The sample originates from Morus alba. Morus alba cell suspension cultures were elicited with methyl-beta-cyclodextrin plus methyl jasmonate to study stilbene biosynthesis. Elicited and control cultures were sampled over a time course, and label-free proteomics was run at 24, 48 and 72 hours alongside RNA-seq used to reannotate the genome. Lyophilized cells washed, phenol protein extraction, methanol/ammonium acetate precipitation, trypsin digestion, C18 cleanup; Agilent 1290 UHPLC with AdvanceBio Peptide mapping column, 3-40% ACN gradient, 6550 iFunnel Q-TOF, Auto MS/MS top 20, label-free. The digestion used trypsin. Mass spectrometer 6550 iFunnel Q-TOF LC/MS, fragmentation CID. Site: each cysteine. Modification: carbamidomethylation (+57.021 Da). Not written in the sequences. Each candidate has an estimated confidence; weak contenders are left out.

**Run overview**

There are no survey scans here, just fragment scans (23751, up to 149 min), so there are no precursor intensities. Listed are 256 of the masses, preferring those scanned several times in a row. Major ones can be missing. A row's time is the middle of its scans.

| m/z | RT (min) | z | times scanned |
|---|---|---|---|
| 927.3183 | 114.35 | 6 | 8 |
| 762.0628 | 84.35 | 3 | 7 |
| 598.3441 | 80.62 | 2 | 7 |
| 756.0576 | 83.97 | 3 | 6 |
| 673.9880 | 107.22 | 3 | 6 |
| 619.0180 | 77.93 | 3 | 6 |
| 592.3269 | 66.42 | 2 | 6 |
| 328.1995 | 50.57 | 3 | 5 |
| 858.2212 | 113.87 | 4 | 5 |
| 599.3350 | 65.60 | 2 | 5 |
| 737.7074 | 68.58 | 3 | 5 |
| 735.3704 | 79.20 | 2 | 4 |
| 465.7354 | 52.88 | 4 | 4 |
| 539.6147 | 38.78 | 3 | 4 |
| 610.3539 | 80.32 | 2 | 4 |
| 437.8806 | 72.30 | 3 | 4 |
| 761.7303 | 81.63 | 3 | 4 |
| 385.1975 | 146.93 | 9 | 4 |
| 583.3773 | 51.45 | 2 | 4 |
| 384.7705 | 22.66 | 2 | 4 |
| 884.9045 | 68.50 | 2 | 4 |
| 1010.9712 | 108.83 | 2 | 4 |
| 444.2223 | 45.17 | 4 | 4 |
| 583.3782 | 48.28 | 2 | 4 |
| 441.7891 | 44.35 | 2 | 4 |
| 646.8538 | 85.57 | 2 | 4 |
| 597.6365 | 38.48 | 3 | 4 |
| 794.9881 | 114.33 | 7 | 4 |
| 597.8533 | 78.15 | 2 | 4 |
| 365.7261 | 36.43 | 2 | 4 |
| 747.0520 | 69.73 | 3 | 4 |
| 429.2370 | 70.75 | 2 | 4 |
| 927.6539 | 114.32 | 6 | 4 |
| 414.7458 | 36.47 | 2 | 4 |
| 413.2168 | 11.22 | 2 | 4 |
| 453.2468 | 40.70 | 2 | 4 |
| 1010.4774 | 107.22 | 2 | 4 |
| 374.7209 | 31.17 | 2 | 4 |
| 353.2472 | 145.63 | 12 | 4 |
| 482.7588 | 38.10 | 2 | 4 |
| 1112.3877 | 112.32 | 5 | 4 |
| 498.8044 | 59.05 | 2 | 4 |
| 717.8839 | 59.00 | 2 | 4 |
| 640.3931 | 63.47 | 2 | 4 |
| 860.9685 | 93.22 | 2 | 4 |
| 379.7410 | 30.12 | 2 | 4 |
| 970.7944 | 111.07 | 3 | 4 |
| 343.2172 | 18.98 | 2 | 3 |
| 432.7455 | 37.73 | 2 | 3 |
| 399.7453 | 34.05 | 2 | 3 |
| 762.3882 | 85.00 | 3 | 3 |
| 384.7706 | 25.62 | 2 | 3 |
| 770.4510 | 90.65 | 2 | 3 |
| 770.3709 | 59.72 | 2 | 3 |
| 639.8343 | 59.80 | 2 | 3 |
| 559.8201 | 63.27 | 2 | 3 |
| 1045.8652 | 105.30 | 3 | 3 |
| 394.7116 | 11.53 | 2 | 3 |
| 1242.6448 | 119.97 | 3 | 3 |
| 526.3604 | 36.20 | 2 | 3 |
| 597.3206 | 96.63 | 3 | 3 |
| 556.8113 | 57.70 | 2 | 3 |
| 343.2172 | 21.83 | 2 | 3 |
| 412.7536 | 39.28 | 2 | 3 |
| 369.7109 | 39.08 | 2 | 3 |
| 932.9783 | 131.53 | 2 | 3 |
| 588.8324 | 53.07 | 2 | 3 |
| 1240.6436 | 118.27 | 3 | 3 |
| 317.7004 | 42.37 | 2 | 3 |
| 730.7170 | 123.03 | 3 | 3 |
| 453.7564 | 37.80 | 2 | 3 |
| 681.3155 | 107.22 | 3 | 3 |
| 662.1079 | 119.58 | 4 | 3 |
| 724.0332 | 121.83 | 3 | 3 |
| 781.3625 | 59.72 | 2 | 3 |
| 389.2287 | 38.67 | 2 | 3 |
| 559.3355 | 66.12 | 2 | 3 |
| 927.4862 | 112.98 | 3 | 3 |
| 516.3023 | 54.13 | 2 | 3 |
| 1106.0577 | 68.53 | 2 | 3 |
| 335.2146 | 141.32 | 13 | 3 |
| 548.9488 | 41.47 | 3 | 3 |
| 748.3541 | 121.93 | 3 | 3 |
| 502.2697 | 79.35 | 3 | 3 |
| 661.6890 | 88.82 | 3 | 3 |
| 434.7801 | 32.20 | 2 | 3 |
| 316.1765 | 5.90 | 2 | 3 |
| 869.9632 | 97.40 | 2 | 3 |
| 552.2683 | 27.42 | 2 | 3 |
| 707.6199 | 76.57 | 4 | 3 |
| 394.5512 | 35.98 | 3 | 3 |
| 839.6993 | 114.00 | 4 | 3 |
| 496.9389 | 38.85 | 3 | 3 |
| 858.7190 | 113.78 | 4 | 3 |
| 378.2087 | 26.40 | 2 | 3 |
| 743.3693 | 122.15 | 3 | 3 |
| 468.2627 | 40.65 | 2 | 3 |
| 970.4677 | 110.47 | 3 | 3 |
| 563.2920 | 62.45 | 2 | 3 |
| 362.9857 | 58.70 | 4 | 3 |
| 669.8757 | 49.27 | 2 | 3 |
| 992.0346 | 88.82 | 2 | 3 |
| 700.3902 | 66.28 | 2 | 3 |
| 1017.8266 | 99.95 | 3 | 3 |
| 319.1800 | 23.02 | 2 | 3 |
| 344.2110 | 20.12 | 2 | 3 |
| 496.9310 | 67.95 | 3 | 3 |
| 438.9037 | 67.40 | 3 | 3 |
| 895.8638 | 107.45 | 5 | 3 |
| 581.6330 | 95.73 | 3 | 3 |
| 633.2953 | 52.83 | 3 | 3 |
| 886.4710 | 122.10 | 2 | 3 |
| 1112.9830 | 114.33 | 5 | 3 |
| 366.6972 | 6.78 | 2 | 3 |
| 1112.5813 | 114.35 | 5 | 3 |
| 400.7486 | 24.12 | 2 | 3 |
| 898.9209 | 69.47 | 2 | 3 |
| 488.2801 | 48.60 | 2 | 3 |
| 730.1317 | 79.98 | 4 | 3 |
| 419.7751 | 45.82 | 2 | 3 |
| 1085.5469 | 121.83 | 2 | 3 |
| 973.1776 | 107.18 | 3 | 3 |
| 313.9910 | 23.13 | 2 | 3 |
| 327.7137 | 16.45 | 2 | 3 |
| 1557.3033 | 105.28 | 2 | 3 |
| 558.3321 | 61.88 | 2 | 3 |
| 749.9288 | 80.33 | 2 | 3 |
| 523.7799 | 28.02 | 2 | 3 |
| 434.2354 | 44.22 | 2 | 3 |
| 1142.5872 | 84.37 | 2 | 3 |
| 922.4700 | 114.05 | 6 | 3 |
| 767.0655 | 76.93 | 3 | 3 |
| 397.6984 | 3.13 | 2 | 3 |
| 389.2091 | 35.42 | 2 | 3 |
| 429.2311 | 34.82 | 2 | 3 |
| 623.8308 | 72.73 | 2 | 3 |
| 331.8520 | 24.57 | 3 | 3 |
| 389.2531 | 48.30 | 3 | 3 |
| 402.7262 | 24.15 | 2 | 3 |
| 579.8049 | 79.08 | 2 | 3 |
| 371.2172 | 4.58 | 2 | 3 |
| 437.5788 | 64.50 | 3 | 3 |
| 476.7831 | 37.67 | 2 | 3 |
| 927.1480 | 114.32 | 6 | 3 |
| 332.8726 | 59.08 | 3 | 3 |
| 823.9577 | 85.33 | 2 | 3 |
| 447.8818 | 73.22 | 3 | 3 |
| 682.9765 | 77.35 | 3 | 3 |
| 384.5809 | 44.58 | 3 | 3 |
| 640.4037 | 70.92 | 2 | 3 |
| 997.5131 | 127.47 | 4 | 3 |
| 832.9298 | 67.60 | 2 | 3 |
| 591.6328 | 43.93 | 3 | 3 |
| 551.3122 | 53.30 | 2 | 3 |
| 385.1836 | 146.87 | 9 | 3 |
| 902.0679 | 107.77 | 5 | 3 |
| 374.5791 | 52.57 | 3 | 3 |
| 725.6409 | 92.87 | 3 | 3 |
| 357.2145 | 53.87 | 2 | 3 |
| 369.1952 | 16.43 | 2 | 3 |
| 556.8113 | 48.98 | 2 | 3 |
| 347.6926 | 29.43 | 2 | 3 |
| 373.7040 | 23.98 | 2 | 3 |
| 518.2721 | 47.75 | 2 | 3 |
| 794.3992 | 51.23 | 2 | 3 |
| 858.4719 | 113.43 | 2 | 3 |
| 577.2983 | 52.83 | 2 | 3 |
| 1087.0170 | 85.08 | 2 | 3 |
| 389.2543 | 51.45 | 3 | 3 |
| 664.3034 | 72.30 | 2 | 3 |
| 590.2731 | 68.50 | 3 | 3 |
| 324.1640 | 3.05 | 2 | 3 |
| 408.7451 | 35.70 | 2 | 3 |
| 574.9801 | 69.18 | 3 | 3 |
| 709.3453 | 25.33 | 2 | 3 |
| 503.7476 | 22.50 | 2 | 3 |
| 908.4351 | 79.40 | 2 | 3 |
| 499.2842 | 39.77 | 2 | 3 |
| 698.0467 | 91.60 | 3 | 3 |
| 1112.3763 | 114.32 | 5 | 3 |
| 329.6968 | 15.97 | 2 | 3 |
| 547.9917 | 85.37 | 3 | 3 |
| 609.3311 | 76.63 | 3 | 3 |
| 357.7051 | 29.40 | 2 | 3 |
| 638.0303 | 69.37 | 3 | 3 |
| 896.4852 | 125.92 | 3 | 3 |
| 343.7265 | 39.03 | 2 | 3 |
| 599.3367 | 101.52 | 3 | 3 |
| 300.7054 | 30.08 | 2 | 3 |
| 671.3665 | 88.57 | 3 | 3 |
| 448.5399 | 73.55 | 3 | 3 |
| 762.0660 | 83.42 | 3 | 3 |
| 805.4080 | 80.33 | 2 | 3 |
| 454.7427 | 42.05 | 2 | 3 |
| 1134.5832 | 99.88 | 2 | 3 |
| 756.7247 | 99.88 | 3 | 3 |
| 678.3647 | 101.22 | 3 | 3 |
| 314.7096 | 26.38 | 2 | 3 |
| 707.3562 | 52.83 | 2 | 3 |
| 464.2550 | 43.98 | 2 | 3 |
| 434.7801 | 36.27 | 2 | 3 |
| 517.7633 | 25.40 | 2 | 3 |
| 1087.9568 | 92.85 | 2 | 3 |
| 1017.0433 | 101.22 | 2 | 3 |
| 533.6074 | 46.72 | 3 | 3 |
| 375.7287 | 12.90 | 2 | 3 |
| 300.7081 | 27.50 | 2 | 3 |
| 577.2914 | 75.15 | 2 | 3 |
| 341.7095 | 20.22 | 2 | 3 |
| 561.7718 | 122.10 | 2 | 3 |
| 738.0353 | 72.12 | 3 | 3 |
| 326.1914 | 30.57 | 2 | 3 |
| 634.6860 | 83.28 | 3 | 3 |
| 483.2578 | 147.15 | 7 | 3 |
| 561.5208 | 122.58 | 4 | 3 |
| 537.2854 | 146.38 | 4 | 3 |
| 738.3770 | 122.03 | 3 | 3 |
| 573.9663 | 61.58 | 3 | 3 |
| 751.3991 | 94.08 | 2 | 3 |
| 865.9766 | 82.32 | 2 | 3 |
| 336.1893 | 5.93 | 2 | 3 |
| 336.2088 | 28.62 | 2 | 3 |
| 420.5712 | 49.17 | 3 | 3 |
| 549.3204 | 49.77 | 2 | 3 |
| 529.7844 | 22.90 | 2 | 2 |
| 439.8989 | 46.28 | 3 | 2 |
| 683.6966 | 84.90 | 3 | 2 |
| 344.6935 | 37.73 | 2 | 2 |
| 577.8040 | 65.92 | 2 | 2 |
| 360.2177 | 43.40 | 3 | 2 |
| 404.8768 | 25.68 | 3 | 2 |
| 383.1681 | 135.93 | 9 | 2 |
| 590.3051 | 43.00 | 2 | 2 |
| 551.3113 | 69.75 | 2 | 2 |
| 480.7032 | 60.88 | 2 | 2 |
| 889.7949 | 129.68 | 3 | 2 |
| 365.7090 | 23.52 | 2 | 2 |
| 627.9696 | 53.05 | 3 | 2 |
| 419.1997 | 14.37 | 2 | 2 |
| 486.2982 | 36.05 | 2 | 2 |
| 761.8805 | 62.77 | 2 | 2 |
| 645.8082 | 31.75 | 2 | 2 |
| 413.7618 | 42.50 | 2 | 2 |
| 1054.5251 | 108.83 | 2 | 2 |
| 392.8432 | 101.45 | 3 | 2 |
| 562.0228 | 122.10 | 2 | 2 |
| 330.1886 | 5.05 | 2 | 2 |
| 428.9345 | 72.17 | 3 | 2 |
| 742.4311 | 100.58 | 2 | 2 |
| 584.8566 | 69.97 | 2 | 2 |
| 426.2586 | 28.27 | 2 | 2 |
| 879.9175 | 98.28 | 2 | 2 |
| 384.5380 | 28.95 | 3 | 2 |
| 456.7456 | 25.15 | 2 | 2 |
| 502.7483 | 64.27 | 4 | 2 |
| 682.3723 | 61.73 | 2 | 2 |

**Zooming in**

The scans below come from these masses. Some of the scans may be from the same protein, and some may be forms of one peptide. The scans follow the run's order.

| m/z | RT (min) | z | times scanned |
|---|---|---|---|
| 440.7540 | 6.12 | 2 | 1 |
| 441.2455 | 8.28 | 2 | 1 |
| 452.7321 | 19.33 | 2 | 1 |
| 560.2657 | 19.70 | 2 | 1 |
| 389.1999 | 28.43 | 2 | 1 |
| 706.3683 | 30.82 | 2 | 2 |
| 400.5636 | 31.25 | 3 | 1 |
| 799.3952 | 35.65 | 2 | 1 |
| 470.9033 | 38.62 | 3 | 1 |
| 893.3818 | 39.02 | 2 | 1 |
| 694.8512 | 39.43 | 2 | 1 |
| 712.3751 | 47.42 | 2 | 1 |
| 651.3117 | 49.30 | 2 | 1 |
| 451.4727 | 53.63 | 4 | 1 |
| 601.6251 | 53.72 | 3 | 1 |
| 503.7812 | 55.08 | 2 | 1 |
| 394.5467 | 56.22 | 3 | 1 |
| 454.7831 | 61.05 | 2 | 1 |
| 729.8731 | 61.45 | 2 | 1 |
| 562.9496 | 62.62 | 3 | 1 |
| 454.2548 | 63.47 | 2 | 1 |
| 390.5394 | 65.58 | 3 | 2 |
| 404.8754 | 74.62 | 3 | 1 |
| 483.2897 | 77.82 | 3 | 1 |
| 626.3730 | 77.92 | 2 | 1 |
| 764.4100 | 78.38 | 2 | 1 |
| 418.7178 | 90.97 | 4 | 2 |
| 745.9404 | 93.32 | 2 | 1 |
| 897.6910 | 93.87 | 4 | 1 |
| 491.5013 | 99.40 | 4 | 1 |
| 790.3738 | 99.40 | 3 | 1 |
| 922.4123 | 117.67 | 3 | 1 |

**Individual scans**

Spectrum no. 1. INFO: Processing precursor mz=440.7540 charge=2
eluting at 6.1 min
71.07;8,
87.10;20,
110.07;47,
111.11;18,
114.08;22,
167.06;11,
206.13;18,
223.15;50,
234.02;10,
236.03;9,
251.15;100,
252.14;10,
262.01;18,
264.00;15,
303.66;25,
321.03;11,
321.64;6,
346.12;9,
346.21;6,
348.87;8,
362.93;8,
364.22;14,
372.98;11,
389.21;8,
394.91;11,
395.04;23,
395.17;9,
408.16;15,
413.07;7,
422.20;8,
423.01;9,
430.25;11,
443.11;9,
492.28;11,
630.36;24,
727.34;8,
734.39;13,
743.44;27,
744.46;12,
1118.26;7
Candidate sequences:
* HLIQNGAK, probability 98%
Protein: Phosphoglycerate kinase (L484_003011, W9R524, Morus notabilis)
Marked peaks:
imm H	110.07
b2	251.15
y6	630.36
b7	734.39
y7	743.44

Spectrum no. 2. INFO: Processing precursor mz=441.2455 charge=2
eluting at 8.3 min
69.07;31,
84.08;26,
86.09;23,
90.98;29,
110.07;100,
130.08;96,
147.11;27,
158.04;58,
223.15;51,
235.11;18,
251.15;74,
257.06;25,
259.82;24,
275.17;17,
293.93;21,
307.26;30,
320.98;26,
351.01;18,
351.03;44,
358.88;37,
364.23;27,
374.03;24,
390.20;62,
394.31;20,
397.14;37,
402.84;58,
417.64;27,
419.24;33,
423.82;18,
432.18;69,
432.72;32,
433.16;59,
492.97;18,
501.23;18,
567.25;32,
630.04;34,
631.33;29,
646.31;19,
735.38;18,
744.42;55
Compared with scan 1, this peptide measures about 0.98 Da heavier. The peaks in common include scan 1's b2. Shifted by that mass: scan 1's b7 to 735.38, y6 to 631.33, y7 to 744.42.
Candidate sequences:
* HLIQN[Deamidated]GAK, probability 98%
Protein: Phosphoglycerate kinase (L484_003011, W9R524, Morus notabilis)
Marked peaks:
imm K-NH3	84.08
imm L/I	86.09
imm H	110.07
y1-NH3	130.08
y1	147.11
a2	223.15
b2	251.15
y3	275.17
b3	364.23
y4	390.20
y5-NH3	501.23
y6	631.33
b7	735.38
y7	744.42

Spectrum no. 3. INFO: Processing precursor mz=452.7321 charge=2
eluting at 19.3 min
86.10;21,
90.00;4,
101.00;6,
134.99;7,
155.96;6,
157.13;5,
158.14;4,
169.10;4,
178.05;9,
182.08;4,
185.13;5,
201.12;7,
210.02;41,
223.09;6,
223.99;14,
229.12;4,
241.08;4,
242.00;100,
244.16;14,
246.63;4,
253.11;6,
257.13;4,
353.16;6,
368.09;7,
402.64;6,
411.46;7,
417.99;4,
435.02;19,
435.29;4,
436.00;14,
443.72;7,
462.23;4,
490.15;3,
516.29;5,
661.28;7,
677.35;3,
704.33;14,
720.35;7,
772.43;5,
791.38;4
Candidate sequences: no confident match

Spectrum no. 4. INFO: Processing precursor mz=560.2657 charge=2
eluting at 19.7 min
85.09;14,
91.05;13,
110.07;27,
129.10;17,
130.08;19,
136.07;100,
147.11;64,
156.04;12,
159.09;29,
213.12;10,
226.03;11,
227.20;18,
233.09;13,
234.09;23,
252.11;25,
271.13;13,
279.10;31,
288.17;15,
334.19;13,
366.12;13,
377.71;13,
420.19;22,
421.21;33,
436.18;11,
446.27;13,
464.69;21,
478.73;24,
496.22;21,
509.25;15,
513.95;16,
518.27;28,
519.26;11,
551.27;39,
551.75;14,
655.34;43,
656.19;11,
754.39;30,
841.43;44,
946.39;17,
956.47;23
Candidate sequences:
* YDSVHGQWK, probability 99%
Protein: Glyceraldehyde-3-phosphate dehydrogenase (L484_006912, W9SF99, Morus notabilis)
Marked peaks:
imm H	110.07
y1-NH3	130.08
imm Y	136.07
y1	147.11
b2	279.10
b3	366.12
y6²⁺	377.71
y7²⁺	421.21
y8²⁺	478.73
y4	518.27
p-H2O²⁺	551.27
p-NH3²⁺	551.75
y5	655.34
y6	754.39
y7	841.43
y8	956.47

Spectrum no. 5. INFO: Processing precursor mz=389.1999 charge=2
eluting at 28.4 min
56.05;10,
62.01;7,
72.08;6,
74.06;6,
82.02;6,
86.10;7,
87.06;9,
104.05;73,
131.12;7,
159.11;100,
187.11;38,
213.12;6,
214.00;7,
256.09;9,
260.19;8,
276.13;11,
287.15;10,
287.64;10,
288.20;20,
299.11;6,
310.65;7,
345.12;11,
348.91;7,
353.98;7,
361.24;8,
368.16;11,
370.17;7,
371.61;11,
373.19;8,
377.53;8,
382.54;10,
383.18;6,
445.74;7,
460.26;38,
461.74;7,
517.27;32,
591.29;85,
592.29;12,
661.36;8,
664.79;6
Candidate sequences:
* SVMGDIR, probability 75%
* none of these, probability 25%
Protein: pyridoxal 5'-phosphate synthase (glutamine hydrolyzing) (L484_022003, W9RXB1, Morus notabilis), if the peptide is right
Marked peaks:
imm V	72.08
imm L/I	86.10
imm M	104.05
a2	159.11
b2	187.11
y5-H2O²⁺	287.15
y5-NH3²⁺	287.64
y2	288.20
y4	460.26
y5	591.29

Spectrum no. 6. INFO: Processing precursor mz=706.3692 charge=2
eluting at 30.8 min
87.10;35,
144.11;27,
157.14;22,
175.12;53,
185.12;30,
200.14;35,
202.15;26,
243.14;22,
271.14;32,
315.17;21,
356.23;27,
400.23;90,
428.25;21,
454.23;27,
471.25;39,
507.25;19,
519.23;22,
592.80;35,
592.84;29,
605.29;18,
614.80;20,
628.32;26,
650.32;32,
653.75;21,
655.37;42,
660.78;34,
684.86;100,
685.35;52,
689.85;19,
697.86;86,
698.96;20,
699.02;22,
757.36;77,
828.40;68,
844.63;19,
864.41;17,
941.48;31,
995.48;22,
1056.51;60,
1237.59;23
Candidate sequences:
* [Carbamyl]-IAKDLAENNPGAR, probability 45%
* IAK[Carbamyl]DLAENNPGAR, probability 40%
The doubt is over which residue is modified.
Protein: Chalcone synthase 3 (CHS3, A0A0M3STX2, Morus alba)
Marked peaks under the best match:
y1	175.12
a2	200.14
internal AKD	315.17
b3	356.23
y4	400.23
b4-NH3	454.23
b4	471.25
y11²⁺	592.80
y6	628.32
b6	655.37
p-NH3²⁺	697.86
y7	757.36
y8	828.40
y9	941.48
b9-NH3	995.48
y10	1056.51

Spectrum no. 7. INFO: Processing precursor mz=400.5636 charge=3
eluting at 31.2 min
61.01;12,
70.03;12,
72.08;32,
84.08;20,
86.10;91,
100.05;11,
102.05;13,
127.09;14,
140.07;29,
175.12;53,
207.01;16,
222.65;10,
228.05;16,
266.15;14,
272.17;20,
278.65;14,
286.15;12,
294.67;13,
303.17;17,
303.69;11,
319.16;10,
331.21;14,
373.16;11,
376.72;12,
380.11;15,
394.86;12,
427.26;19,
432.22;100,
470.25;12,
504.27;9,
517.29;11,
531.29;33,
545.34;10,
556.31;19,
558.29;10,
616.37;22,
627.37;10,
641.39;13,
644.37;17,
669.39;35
Candidate sequences:
* KANIELVEQR, probability 99%
Protein: Protein FLX-like 3 (L484_004540, W9SJA0, Morus notabilis)
Marked peaks:
imm V	72.08
imm K-NH3	84.08
imm L/I	86.10
imm E	102.05
y1	175.12
y4²⁺	266.15
y2-NH3	286.15
y2	303.17
b4	427.26
y3	432.22
b9-H2O²⁺	504.27
y4	531.29
b5	556.31
y5	644.37
b6	669.39

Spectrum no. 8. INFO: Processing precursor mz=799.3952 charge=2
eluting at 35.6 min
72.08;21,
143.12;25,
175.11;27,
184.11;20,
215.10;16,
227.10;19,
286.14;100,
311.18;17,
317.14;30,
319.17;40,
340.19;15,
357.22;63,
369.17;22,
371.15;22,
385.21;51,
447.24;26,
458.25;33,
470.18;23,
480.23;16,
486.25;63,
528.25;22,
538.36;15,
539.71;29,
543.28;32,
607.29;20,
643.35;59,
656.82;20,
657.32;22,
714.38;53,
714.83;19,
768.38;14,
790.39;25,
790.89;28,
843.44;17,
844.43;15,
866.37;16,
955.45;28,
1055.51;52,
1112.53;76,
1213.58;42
Candidate sequences:
* AVDVTGPDEAPVQGSR, probability 99%
Protein: Glycine-rich protein 2b (L484_024979, W9QKF3, Morus notabilis)
Marked peaks:
imm V	72.08
a2	143.12
internal VD	215.10
b3	286.14
y3	319.17
b4	385.21
y4	447.24
b5	486.25
b6	543.28
y12²⁺	607.29
y6	643.35
y13²⁺	656.82
y13²⁺ isotope	657.32
y7	714.38
p-H2O²⁺	790.39
p-NH3²⁺	790.89
y8	843.44
b9-H2O	866.37
b10	955.45
y10	1055.51
y11	1112.53
y12	1213.58

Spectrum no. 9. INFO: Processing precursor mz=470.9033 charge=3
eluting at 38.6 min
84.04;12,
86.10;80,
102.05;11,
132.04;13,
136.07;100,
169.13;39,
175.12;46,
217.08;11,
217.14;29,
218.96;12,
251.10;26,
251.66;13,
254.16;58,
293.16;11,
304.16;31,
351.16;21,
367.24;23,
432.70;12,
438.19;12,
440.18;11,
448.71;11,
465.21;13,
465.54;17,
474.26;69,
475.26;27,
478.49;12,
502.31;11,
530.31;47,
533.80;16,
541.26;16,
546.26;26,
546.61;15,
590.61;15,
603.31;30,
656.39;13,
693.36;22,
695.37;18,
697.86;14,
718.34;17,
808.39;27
Candidate sequences: unassigned

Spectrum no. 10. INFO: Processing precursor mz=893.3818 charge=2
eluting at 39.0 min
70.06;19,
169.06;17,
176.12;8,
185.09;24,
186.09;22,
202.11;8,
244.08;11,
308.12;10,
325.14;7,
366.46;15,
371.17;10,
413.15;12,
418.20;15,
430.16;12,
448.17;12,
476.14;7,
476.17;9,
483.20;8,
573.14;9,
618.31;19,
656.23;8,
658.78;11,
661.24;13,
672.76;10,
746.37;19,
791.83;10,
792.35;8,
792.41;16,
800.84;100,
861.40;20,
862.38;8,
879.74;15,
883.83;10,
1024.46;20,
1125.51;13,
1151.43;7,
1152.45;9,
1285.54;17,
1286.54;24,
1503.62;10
Candidate sequences:
* ANPSMCTYDGASINER, probability 99%
Protein: Chalcone synthase 3 (CHS3, A0A0M3STX2, Morus alba)
Marked peaks:
imm P	70.06
b2-NH3	169.06
internal PS	185.09
y3	418.20
b5-H2O	483.20
y5	618.31
b6	661.24
y7	746.37
y14-H2O²⁺	791.83
y14²⁺	800.84
y8	861.40
y9	1024.46
y10	1125.51
b11-NH3	1151.43
y11	1285.54
y11 isotope	1286.54
y13	1503.62

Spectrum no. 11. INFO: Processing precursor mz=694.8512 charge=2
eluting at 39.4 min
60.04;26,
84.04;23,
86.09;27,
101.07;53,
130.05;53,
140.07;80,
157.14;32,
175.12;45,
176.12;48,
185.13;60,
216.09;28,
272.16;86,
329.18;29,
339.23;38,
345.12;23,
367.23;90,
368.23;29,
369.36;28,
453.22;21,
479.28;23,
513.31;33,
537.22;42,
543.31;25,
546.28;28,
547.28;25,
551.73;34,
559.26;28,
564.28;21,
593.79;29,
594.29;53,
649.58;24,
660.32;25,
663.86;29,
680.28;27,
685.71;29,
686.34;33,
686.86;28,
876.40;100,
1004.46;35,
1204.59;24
Candidate sequences:
* LASLQSENEELR, probability 99%
Protein: Uncharacterized protein (L484_009331, W9R374, Morus notabilis)
Marked peaks:
imm S	60.04
imm E-H2O	84.04
imm L/I	86.09
a2	157.14
y1	175.12
b2	185.13
b3	272.16
b4-H2O	367.23
b5	513.31
y4	546.28
y9²⁺	559.26
y10-H2O²⁺	593.79
y5	660.32
p-NH3²⁺	686.34
y7	876.40
y8	1004.46
y10	1204.59

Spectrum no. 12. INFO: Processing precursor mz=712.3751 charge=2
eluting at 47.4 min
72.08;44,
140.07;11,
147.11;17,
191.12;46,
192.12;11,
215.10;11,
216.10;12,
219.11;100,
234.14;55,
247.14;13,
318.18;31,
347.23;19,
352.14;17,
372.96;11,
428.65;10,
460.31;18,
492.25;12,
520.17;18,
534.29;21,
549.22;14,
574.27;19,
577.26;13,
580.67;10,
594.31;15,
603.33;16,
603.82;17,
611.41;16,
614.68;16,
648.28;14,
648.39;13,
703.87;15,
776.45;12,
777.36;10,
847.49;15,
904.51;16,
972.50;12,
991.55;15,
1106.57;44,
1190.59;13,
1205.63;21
Candidate sequences:
* AFVDSGAQSTIISK, probability 99%
Protein: DNA damage-inducible protein 1 (L484_023749, W9RCT4, Morus notabilis)
Marked peaks:
imm V	72.08
y1	147.11
a2	191.12
internal VD	215.10
internal QS	216.10
b2	219.11
y2	234.14
b3	318.18
y3	347.23
y4	460.31
b6	577.26
y12-H2O²⁺	594.31
y12²⁺	603.33
y12²⁺ isotope	603.82
y6	648.39
p-NH3²⁺	703.87
y7	776.45
y8	847.49
y9	904.51
y10	991.55
y11	1106.57
b12	1190.59
y12	1205.63

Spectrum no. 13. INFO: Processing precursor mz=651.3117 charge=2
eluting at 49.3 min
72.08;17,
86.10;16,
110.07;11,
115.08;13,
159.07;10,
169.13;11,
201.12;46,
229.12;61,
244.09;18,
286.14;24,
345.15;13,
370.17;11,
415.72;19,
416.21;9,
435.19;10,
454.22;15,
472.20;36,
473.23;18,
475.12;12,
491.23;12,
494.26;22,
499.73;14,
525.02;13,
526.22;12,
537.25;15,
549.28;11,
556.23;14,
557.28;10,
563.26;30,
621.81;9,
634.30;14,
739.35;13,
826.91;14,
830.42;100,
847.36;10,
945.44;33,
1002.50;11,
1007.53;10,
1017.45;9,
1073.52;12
Candidate sequences:
* DLGADPVAQMER, probability 99%
Protein: 3-hydroxybutyryl-CoA dehydratase (L484_009258, W9SEF1, Morus notabilis)
Marked peaks:
imm V	72.08
imm L/I	86.10
a2	201.12
b2	229.12
b3	286.14
y7²⁺	415.72
b5	472.20
y8²⁺	473.23
y9-H2O²⁺	499.73
y10²⁺	537.25
y4	563.26
y5	634.30
b8	739.35
y7	830.42
y8	945.44
y10	1073.52

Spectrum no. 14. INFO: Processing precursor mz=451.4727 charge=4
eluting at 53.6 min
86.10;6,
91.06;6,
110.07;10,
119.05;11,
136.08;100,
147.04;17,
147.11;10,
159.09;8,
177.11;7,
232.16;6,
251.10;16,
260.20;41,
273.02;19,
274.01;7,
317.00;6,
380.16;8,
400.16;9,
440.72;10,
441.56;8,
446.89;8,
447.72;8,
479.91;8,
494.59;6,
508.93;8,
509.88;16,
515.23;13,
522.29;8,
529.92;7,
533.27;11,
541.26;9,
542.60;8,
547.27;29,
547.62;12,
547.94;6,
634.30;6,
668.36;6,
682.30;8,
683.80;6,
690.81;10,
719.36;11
Candidate sequences: no confident match

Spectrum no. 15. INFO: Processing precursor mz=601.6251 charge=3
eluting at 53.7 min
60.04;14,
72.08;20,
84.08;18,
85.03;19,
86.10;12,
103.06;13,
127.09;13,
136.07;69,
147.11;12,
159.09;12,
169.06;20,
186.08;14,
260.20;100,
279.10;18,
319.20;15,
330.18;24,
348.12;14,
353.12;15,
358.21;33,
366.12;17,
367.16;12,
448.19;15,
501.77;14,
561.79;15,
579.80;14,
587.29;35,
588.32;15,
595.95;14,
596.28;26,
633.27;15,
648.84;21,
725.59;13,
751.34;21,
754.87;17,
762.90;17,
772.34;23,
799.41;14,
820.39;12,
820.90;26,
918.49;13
Candidate sequences: unassigned

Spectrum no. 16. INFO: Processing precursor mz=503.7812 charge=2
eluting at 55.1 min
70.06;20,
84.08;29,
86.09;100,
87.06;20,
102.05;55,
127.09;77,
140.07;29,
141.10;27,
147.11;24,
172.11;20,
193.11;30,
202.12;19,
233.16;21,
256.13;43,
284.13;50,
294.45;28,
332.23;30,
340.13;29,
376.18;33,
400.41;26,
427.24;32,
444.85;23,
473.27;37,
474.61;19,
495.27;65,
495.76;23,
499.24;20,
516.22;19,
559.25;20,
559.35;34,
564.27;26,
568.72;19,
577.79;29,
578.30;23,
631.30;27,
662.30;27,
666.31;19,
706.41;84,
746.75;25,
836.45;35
Candidate sequences:
* K[Carbamyl]EFLDALK, probability 80%
* [Carbamyl]-KEFLDALK, probability 10%
The doubt is over which residue is modified.
Protein: Glutathione S-transferase (L484_007415, W9QCS7, Morus notabilis)
Marked peaks under the best match:
imm K-NH3	84.08
imm L/I	86.09
imm E	102.05
y1	147.11
b2-NH3	284.13
p-NH3²⁺	495.27
y5	559.35
y6	706.41

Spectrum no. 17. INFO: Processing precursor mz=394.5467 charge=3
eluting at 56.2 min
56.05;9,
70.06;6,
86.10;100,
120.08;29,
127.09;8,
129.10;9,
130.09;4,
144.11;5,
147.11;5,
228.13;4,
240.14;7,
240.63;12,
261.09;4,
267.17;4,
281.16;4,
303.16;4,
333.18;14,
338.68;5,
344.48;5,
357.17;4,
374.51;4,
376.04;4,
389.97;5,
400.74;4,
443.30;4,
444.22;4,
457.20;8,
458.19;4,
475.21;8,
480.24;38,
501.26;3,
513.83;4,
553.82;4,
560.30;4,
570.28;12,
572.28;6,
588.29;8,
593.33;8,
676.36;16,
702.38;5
Candidate sequences: unknown

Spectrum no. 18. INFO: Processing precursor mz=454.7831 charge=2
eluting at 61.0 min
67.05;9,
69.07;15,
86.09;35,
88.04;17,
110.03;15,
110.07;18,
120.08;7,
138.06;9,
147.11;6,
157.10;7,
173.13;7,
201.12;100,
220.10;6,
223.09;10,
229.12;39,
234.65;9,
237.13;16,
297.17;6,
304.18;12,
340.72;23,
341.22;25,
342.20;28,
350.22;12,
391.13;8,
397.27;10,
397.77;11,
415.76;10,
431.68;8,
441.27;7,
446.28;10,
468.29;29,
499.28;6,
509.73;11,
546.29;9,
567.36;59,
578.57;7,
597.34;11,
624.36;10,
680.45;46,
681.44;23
Candidate sequences:
* DLIVHIAK, probability 95%
Protein: Glyceraldehyde-3-phosphate dehydrogenase (L484_006912, W9SF99, Morus notabilis)
Marked peaks:
imm L/I	86.09
imm H	110.07
y1	147.11
a2	201.12
b2	229.12
y4²⁺	234.65
y6²⁺	340.72
b3	342.20
internal IVH	350.22
y7²⁺	397.27
b4	441.27
y4	468.29
y5	567.36
y6	680.45

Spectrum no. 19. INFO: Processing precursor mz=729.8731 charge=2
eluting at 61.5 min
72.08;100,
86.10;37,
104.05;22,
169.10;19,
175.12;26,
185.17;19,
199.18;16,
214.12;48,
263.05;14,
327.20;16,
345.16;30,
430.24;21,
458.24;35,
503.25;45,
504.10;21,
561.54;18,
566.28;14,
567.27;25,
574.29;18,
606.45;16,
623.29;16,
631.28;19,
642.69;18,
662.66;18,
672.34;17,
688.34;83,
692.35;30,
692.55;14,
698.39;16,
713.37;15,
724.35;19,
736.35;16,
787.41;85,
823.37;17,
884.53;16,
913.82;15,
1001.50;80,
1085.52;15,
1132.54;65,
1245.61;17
Candidate sequences:
* GGVIMDVVNAEQAR, probability 99%
Protein: pyridoxal 5'-phosphate synthase (glutamine hydrolyzing) (L484_022003, W9RXB1, Morus notabilis)
Marked peaks:
imm V	72.08
imm L/I	86.10
imm M	104.05
y1	175.12
b3	214.12
b4	327.20
a5	430.24
b5	458.24
y4	503.25
y5	574.29
b7	672.34
y6	688.34
y13-H2O²⁺	692.35
y7	787.41
y9	1001.50
b11	1085.52
y10	1132.54
y11	1245.61

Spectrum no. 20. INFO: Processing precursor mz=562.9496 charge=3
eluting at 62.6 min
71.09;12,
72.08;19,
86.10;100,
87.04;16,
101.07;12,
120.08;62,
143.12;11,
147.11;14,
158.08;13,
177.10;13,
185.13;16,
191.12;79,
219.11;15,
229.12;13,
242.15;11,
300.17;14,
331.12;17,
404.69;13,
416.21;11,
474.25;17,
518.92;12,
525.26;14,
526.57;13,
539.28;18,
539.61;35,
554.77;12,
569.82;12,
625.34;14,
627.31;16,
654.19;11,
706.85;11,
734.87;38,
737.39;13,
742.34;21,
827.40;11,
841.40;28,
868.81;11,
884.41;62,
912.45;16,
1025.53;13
Candidate sequences:
* AFGASDIIAVDVHDEK, probability 99%
Protein: Succinate-semialdehyde dehydrogenase (Acetylating) (L484_013106, W9RCD5, Morus notabilis)
Marked peaks:
imm V	72.08
imm L/I	86.10
imm F	120.08
y1	147.11
a2	191.12
b2	219.11
internal DI	229.12
internal GASD	331.12
y10²⁺	569.82
y5	627.31
y14²⁺	734.87
y6	742.34
y7	841.40
y8	912.45
y9	1025.53

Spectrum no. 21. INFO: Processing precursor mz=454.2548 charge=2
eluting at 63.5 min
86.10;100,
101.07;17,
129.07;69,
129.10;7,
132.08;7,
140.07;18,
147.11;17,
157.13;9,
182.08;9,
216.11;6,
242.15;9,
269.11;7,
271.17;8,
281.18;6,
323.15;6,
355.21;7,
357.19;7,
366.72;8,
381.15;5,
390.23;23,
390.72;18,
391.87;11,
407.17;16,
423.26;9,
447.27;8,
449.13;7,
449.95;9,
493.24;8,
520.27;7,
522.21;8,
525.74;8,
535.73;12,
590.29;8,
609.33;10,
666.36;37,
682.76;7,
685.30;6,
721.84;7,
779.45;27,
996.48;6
Candidate sequences:
* GALGWYLK, probability 98%
Protein: Uncharacterized protein (L484_022329, W9QJ52, Morus notabilis)
Marked peaks:
imm L/I	86.10
a2	101.07
b2	129.07
y1-H2O	129.10
y1	147.11
b3	242.15
internal LGW	357.19
y6²⁺	390.23
internal GWY	407.17
y3	423.26
y4	609.33
y5	666.36
y6	779.45

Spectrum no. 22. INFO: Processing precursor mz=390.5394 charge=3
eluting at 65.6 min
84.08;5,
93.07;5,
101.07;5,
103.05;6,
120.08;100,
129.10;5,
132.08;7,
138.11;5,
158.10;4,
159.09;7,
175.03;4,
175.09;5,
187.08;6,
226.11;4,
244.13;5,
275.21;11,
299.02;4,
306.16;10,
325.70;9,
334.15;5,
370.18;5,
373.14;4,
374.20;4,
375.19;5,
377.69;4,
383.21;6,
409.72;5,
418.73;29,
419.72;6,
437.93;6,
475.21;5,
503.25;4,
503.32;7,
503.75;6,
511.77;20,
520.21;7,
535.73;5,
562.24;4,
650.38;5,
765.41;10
Candidate sequences:
* FWADFIDKK, probability 99%
Protein: Glutathione S-transferase (L484_007415, W9QCS7, Morus notabilis)
Marked peaks:
imm K-NH3	84.08
imm F	120.08
y1-H2O	129.10
y2²⁺	138.11
y2	275.21
a2	306.16
y5²⁺	325.70
y6²⁺	383.21
y7²⁺	418.73
b8-H2O²⁺	503.25
y4	503.32
y8²⁺	511.77
b4	520.21
y5	650.38
y6	765.41

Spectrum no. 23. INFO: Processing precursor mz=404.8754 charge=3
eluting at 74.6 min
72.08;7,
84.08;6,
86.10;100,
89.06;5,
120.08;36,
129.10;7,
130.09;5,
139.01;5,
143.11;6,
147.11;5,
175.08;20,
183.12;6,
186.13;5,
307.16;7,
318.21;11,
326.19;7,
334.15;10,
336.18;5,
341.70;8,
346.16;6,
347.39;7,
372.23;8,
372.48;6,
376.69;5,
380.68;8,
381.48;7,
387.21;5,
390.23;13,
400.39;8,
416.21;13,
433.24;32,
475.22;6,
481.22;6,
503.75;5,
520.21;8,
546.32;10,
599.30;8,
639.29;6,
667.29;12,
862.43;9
Compared with scan 22, this peptide measures about 43.01 Da heavier. The peaks in common include that scan's b4. Moved by the same mass: that scan's y2 to 318.21, y4 to 546.32.
Candidate sequences:
* FWADFIDK[Carbamyl]K, probability 90%
Protein: Glutathione S-transferase (L484_007415, W9QCS7, Morus notabilis)
Marked peaks:
imm K-NH3	84.08
imm L/I	86.10
imm F	120.08
y1-H2O	129.10
y1-NH3	130.09
y1	147.11
y2	318.21
b2	334.15
y3-NH3	416.21
y3	433.24
b4	520.21
y4	546.32
a5	639.29
b5	667.29
y7-NH3	862.43

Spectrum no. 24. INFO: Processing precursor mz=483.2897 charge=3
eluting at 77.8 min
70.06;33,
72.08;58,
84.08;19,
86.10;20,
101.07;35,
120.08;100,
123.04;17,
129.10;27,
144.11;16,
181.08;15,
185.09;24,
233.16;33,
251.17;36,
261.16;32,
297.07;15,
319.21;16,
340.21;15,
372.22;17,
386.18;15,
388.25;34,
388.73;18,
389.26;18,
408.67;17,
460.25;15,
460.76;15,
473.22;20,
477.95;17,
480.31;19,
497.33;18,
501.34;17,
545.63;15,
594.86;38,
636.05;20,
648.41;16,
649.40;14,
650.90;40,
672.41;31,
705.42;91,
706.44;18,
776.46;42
Candidate sequences:
* FLKPSVAGFLLQK, probability 90%
Protein: Phosphoglycerate kinase (L484_003011, W9R524, Morus notabilis)
Marked peaks:
imm P	70.06
imm V	72.08
imm K-NH3	84.08
imm L/I	86.10
imm F	120.08
y1-H2O	129.10
internal PS	185.09
a2	233.16
y4²⁺	251.17
b2	261.16
b7²⁺	372.22
y3	388.25
y7²⁺	388.73
b3	389.26
y4	501.34
y5	648.41
y12²⁺	650.90
b6	672.41
y6	705.42
y7	776.46

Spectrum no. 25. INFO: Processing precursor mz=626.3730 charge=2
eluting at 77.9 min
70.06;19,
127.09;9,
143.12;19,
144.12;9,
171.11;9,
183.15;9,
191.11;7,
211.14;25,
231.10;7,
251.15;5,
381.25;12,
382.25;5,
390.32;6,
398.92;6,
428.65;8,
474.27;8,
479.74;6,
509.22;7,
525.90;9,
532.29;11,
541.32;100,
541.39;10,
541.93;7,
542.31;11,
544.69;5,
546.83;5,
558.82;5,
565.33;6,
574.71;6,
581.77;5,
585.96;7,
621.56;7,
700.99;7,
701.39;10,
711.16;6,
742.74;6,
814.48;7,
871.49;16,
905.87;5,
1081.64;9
Candidate sequences:
* AVPLGLGLGGLER, probability 90%
Protein: Large proline-rich protein BAG6 (L484_011666, W9RF91, Morus notabilis)
Marked peaks:
imm P	70.06
a2	143.12
b2	171.11
b4	381.25
y4	474.27
y11²⁺	541.32
y7	701.39
y8	814.48
y9	871.49
y11	1081.64

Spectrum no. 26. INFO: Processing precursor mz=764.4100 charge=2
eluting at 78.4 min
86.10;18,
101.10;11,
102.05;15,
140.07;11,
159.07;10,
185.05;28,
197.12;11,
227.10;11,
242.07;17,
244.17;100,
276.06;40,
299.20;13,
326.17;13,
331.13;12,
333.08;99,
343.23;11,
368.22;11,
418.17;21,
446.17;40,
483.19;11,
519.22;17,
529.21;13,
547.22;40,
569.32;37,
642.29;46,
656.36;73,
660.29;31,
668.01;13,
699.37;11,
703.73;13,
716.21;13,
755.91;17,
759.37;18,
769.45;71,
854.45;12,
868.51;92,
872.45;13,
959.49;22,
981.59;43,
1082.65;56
Candidate sequences:
* DCGLTIVLSPEVPK, probability 99%
Protein: a variant or close relative of Chalcone synthase 3 (CHS3, A0A0M3STX2, Morus alba)
Marked peaks:
imm L/I	86.10
imm E	102.05
y2	244.17
b2	276.06
internal PEV	326.17
b3	333.08
y3	343.23
a4	418.17
b4	446.17
a5	519.22
b5-H2O	529.21
b5	547.22
y5	569.32
b6-H2O	642.29
y6	656.36
b6	660.29
p-NH3²⁺	755.91
b7	759.37
y7	769.45
b8-H2O	854.45
y8	868.51
b8	872.45
b9	959.49
y9	981.59
y10	1082.65

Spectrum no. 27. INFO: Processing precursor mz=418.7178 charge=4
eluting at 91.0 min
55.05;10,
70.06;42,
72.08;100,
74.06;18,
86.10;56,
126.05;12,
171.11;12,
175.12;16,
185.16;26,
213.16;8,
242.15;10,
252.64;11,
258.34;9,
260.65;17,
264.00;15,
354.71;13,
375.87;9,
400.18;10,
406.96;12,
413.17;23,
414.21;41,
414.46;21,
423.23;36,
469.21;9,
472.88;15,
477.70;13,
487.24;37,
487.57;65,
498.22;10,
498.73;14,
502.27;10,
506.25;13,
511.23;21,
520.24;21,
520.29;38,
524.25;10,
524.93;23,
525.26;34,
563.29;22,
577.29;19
Candidate sequences:
* VLVVCSELTIPTFR plus a calcium ion in place of two protons (+37.947 Da), site not determined, probability 40%
* none of these, probability 60%
Protein: Chalcone synthase 3 (CHS3, A0A0M3STX2, Morus alba), if the peptide is right
Marked peaks:
imm P	70.06
imm V	72.08
imm T	74.06
imm L/I	86.10
y1	175.12
a2	185.16
b2	213.16
y4²⁺	260.65
p-H2O⁴⁺	414.21
p-NH3⁴⁺	414.46
y3	423.23
y4-H2O	502.27
y4	520.29

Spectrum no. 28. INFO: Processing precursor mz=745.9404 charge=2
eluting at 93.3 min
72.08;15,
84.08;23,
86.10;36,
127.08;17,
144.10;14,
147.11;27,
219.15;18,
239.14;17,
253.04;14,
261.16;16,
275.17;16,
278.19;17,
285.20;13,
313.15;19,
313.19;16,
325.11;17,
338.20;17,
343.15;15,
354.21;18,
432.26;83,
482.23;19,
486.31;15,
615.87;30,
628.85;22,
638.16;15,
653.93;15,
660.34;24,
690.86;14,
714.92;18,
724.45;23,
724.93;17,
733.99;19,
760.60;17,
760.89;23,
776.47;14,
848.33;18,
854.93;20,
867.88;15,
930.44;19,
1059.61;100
Candidate sequences:
* FLK[Carbamyl]PSVAGFLLQK, probability 40%
* none of these, probability 60%
Protein: Phosphoglycerate kinase (L484_003011, W9R524, Morus notabilis), if the peptide is right
Marked peaks:
imm V	72.08
imm K-NH3	84.08
imm L/I	86.10
y1	147.11
b2	261.16
y2	275.17
b3	432.26
y11²⁺	615.87
y7	776.47
y10	1059.61

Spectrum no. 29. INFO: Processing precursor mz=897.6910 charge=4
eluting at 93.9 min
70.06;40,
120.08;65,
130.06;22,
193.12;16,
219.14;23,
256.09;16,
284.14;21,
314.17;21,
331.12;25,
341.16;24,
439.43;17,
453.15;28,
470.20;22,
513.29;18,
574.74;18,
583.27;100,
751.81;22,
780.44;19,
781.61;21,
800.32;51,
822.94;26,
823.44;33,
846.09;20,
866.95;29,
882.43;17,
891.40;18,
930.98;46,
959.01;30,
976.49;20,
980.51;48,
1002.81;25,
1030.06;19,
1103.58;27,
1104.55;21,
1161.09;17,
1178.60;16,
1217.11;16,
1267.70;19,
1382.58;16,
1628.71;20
Candidate sequences:
* NPEEIPWGESGADFVVESTGVFTDKDKAAAHLK[Carbamyl], probability 25%
* NPEEIPWGESGADFVVESTGVFTDKDK[Carbamyl]AAAHLK, probability 5%
* NPEEIPWGESGADFVVESTGVFTDK[Carbamyl]DKAAAHLK, probability 5%
* none of these, probability 65%
The doubt is over which residue is modified.
Protein: Glyceraldehyde-3-phosphate dehydrogenase (L484_006912, W9SF99, Morus notabilis), if the peptide is right
Marked peaks under the best match:
imm P	70.06
imm F	120.08
internal GESG	331.12
internal PWG	341.16
b4-NH3	453.15
b5	583.27
y15²⁺	822.94
y15²⁺ isotope	823.44
y24³⁺	846.09
y17²⁺	930.98
y18²⁺	980.51
b28³⁺	1002.81
y19²⁺	1030.06
y20²⁺	1103.58
y21²⁺	1161.09
b13	1382.58
b15	1628.71

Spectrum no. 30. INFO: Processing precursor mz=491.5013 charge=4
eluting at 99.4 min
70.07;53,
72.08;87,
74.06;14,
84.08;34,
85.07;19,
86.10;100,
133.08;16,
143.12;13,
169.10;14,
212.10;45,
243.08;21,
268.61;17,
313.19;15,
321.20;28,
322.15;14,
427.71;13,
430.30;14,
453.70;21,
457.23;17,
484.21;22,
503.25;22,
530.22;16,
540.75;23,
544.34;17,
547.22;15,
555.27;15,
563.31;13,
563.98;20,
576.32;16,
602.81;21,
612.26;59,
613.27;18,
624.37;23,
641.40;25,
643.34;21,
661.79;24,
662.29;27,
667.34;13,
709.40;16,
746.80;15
Candidate sequences:
* DCGLTIVLSPEVPNLIGK, carrying a calcium ion in place of two protons (+37.947 Da) at an undetermined site, probability 40%
* none of these, probability 60%
Protein: Chalcone synthase 3 (CHS3, A0A0M3STX2, Morus alba), if the peptide is right
Marked peaks:
imm P	70.07
imm V	72.08
imm K-NH3	84.08
imm L/I	86.10
internal PN	212.10
y6²⁺	321.20
y4	430.30
y5	544.34
b5	547.22
y11²⁺	602.81
y6-NH3	624.37
y6	641.40
y12-H2O²⁺	643.34

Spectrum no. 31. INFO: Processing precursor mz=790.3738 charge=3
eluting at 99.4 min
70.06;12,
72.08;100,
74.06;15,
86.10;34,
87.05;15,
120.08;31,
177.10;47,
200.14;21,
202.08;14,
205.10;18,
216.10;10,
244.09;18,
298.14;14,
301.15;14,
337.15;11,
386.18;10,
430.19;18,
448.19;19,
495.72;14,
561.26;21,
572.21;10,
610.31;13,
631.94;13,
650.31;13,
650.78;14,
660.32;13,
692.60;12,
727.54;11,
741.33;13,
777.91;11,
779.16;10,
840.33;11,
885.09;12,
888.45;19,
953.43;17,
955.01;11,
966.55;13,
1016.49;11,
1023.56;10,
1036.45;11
Candidate sequences:
* GFDQFMNLVVDNTVEVNGNEK, probability 90%
Protein: Small nuclear ribonucleoprotein G (L484_019147, W9RGQ3, Morus notabilis)
Marked peaks:
imm V	72.08
imm L/I	86.10
imm F	120.08
a2	177.10
b2	205.10
internal DQ	244.09
y7-H2O²⁺	386.18
y4-NH3	430.19
b4	448.19
y5	561.26
y12-H2O²⁺	650.31
y6	660.32
b7	840.33
y8	888.45
b8	953.43
y18-H2O²⁺	1016.49

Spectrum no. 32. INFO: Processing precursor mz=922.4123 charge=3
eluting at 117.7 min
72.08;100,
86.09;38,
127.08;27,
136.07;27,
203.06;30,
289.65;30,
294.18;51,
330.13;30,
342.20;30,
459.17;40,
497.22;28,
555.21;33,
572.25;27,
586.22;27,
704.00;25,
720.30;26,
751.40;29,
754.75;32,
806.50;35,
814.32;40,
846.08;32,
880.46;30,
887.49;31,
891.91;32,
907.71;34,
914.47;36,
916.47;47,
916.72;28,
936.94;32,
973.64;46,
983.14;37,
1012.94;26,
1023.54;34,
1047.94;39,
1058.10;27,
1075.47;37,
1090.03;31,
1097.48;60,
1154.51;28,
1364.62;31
Candidate sequences:
* DDVELVAVNDPFITTDYMTYMFK plus a potassium ion in place of a proton (+37.956 Da), site not determined, probability 30%
* none of these, probability 70%
Protein: Glyceraldehyde-3-phosphate dehydrogenase (L484_006912, W9SF99, Morus notabilis), if the peptide is right
Marked peaks:
imm V	72.08
imm L/I	86.09
imm Y	136.07
a2	203.06
y2	294.18
b3	330.13
internal VEL	342.20
b4	459.17
b5	572.25
p-NH3³⁺	916.72
y17²⁺	1047.94
y18²⁺	1097.48

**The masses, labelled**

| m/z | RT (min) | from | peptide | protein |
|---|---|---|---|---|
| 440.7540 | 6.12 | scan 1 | HLIQNGAK | Phosphoglycerate kinase (W9R524) |
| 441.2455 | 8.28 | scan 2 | HLIQN[Deamidated]GAK | Phosphoglycerate kinase (W9R524) |
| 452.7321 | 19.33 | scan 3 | unknown | - |
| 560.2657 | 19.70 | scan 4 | YDSVHGQWK | Glyceraldehyde-3-phosphate dehydrogenase (W9SF99) |
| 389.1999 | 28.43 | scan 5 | SVMGDIR (uncertain) | pyridoxal 5'-phosphate synthase (glutamine hydrolyzing) (W9RXB1), if the peptide is right |
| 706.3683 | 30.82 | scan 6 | [Carbamyl]-IAKDLAENNPGAR (site uncertain) | CHS3 |
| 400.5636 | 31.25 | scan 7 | KANIELVEQR | Protein FLX-like 3 (W9SJA0) |
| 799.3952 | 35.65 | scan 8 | AVDVTGPDEAPVQGSR | Glycine-rich protein 2b (W9QKF3) |
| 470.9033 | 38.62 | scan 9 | unknown | - |
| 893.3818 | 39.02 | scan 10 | ANPSMCTYDGASINER | CHS3 |
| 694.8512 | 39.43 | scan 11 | LASLQSENEELR | Uncharacterized protein (W9R374) |
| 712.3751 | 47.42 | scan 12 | AFVDSGAQSTIISK | DNA damage-inducible protein 1 (W9RCT4) |
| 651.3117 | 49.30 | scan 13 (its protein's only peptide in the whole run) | DLGADPVAQMER | 3-hydroxybutyryl-CoA dehydratase (W9SEF1) (rests on one peptide) |
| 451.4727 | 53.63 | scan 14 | unknown | - |
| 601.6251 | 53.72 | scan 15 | unknown | - |
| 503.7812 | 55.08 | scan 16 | K[Carbamyl]EFLDALK (site uncertain) | Glutathione S-transferase (W9QCS7) |
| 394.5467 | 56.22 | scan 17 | unknown | - |
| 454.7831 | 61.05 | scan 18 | DLIVHIAK | Glyceraldehyde-3-phosphate dehydrogenase (W9SF99) |
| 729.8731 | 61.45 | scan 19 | GGVIMDVVNAEQAR | pyridoxal 5'-phosphate synthase (glutamine hydrolyzing) (W9RXB1) |
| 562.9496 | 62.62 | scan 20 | AFGASDIIAVDVHDEK | Succinate-semialdehyde dehydrogenase (Acetylating) (W9RCD5) |
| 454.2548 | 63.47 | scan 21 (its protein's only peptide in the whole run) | GALGWYLK | Uncharacterized protein (W9QJ52) (rests on one peptide) |
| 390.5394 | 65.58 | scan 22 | FWADFIDKK | Glutathione S-transferase (W9QCS7) |
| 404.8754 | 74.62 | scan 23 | FWADFIDK[Carbamyl]K | Glutathione S-transferase (W9QCS7) |
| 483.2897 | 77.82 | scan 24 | FLKPSVAGFLLQK | Phosphoglycerate kinase (W9R524) |
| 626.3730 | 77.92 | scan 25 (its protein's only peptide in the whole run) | AVPLGLGLGGLER | Large proline-rich protein BAG6 (W9RF91) (rests on one peptide) |
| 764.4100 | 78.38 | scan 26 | DCGLTIVLSPEVPK | a variant or close relative of CHS3 |
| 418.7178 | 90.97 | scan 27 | VLVVCSELTIPTFR, carrying a calcium ion in place of two protons (+37.947 Da) at an undetermined site (only a guess) | CHS3, if the peptide is right |
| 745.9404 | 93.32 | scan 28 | FLK[Carbamyl]PSVAGFLLQK (only a guess) | Phosphoglycerate kinase (W9R524), if the peptide is right |
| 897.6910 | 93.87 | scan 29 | NPEEIPWGESGADFVVESTGVFTDKDKAAAHLK[Carbamyl] (only a guess) | Glyceraldehyde-3-phosphate dehydrogenase (W9SF99), if the peptide is right |
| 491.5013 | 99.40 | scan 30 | DCGLTIVLSPEVPNLIGK + a calcium ion in place of two protons (+37.947 Da) (site open) (only a guess) | CHS3, if the peptide is right |
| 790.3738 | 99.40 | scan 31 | GFDQFMNLVVDNTVEVNGNEK | Small nuclear ribonucleoprotein G (W9RGQ3) |
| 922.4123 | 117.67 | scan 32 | DDVELVAVNDPFITTDYMTYMFK with a potassium ion in place of a proton (+37.956 Da) (unlocalised) (only a guess) | Glyceraldehyde-3-phosphate dehydrogenase (W9SF99), if the peptide is right |

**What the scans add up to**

- Scans 1, 2 and 24: 2 peptides of Phosphoglycerate kinase (L484_003011, W9R524, Morus notabilis). These scans cover residues 123-130 and 238-250 of its 478 residues. Scan 28 may belong here too.
- Scans 4 and 18: 2 peptides of Glyceraldehyde-3-phosphate dehydrogenase (L484_006912, W9SF99, Morus notabilis). These scans cover residues 61-69 and 340-347 of its 349 residues. Scans 29 and 32 may belong here too.
- Scans 6, 10 and 26: 3 peptides of Chalcone synthase 3 (CHS3, A0A0M3STX2, Morus alba) or of its close relatives. Scans 27 and 30 may belong here too.
- Scans 16, 22 and 23: 2 peptides of Glutathione S-transferase (L484_007415, W9QCS7, Morus notabilis). These scans cover residues 97-105 and 126-133 of its 219 residues.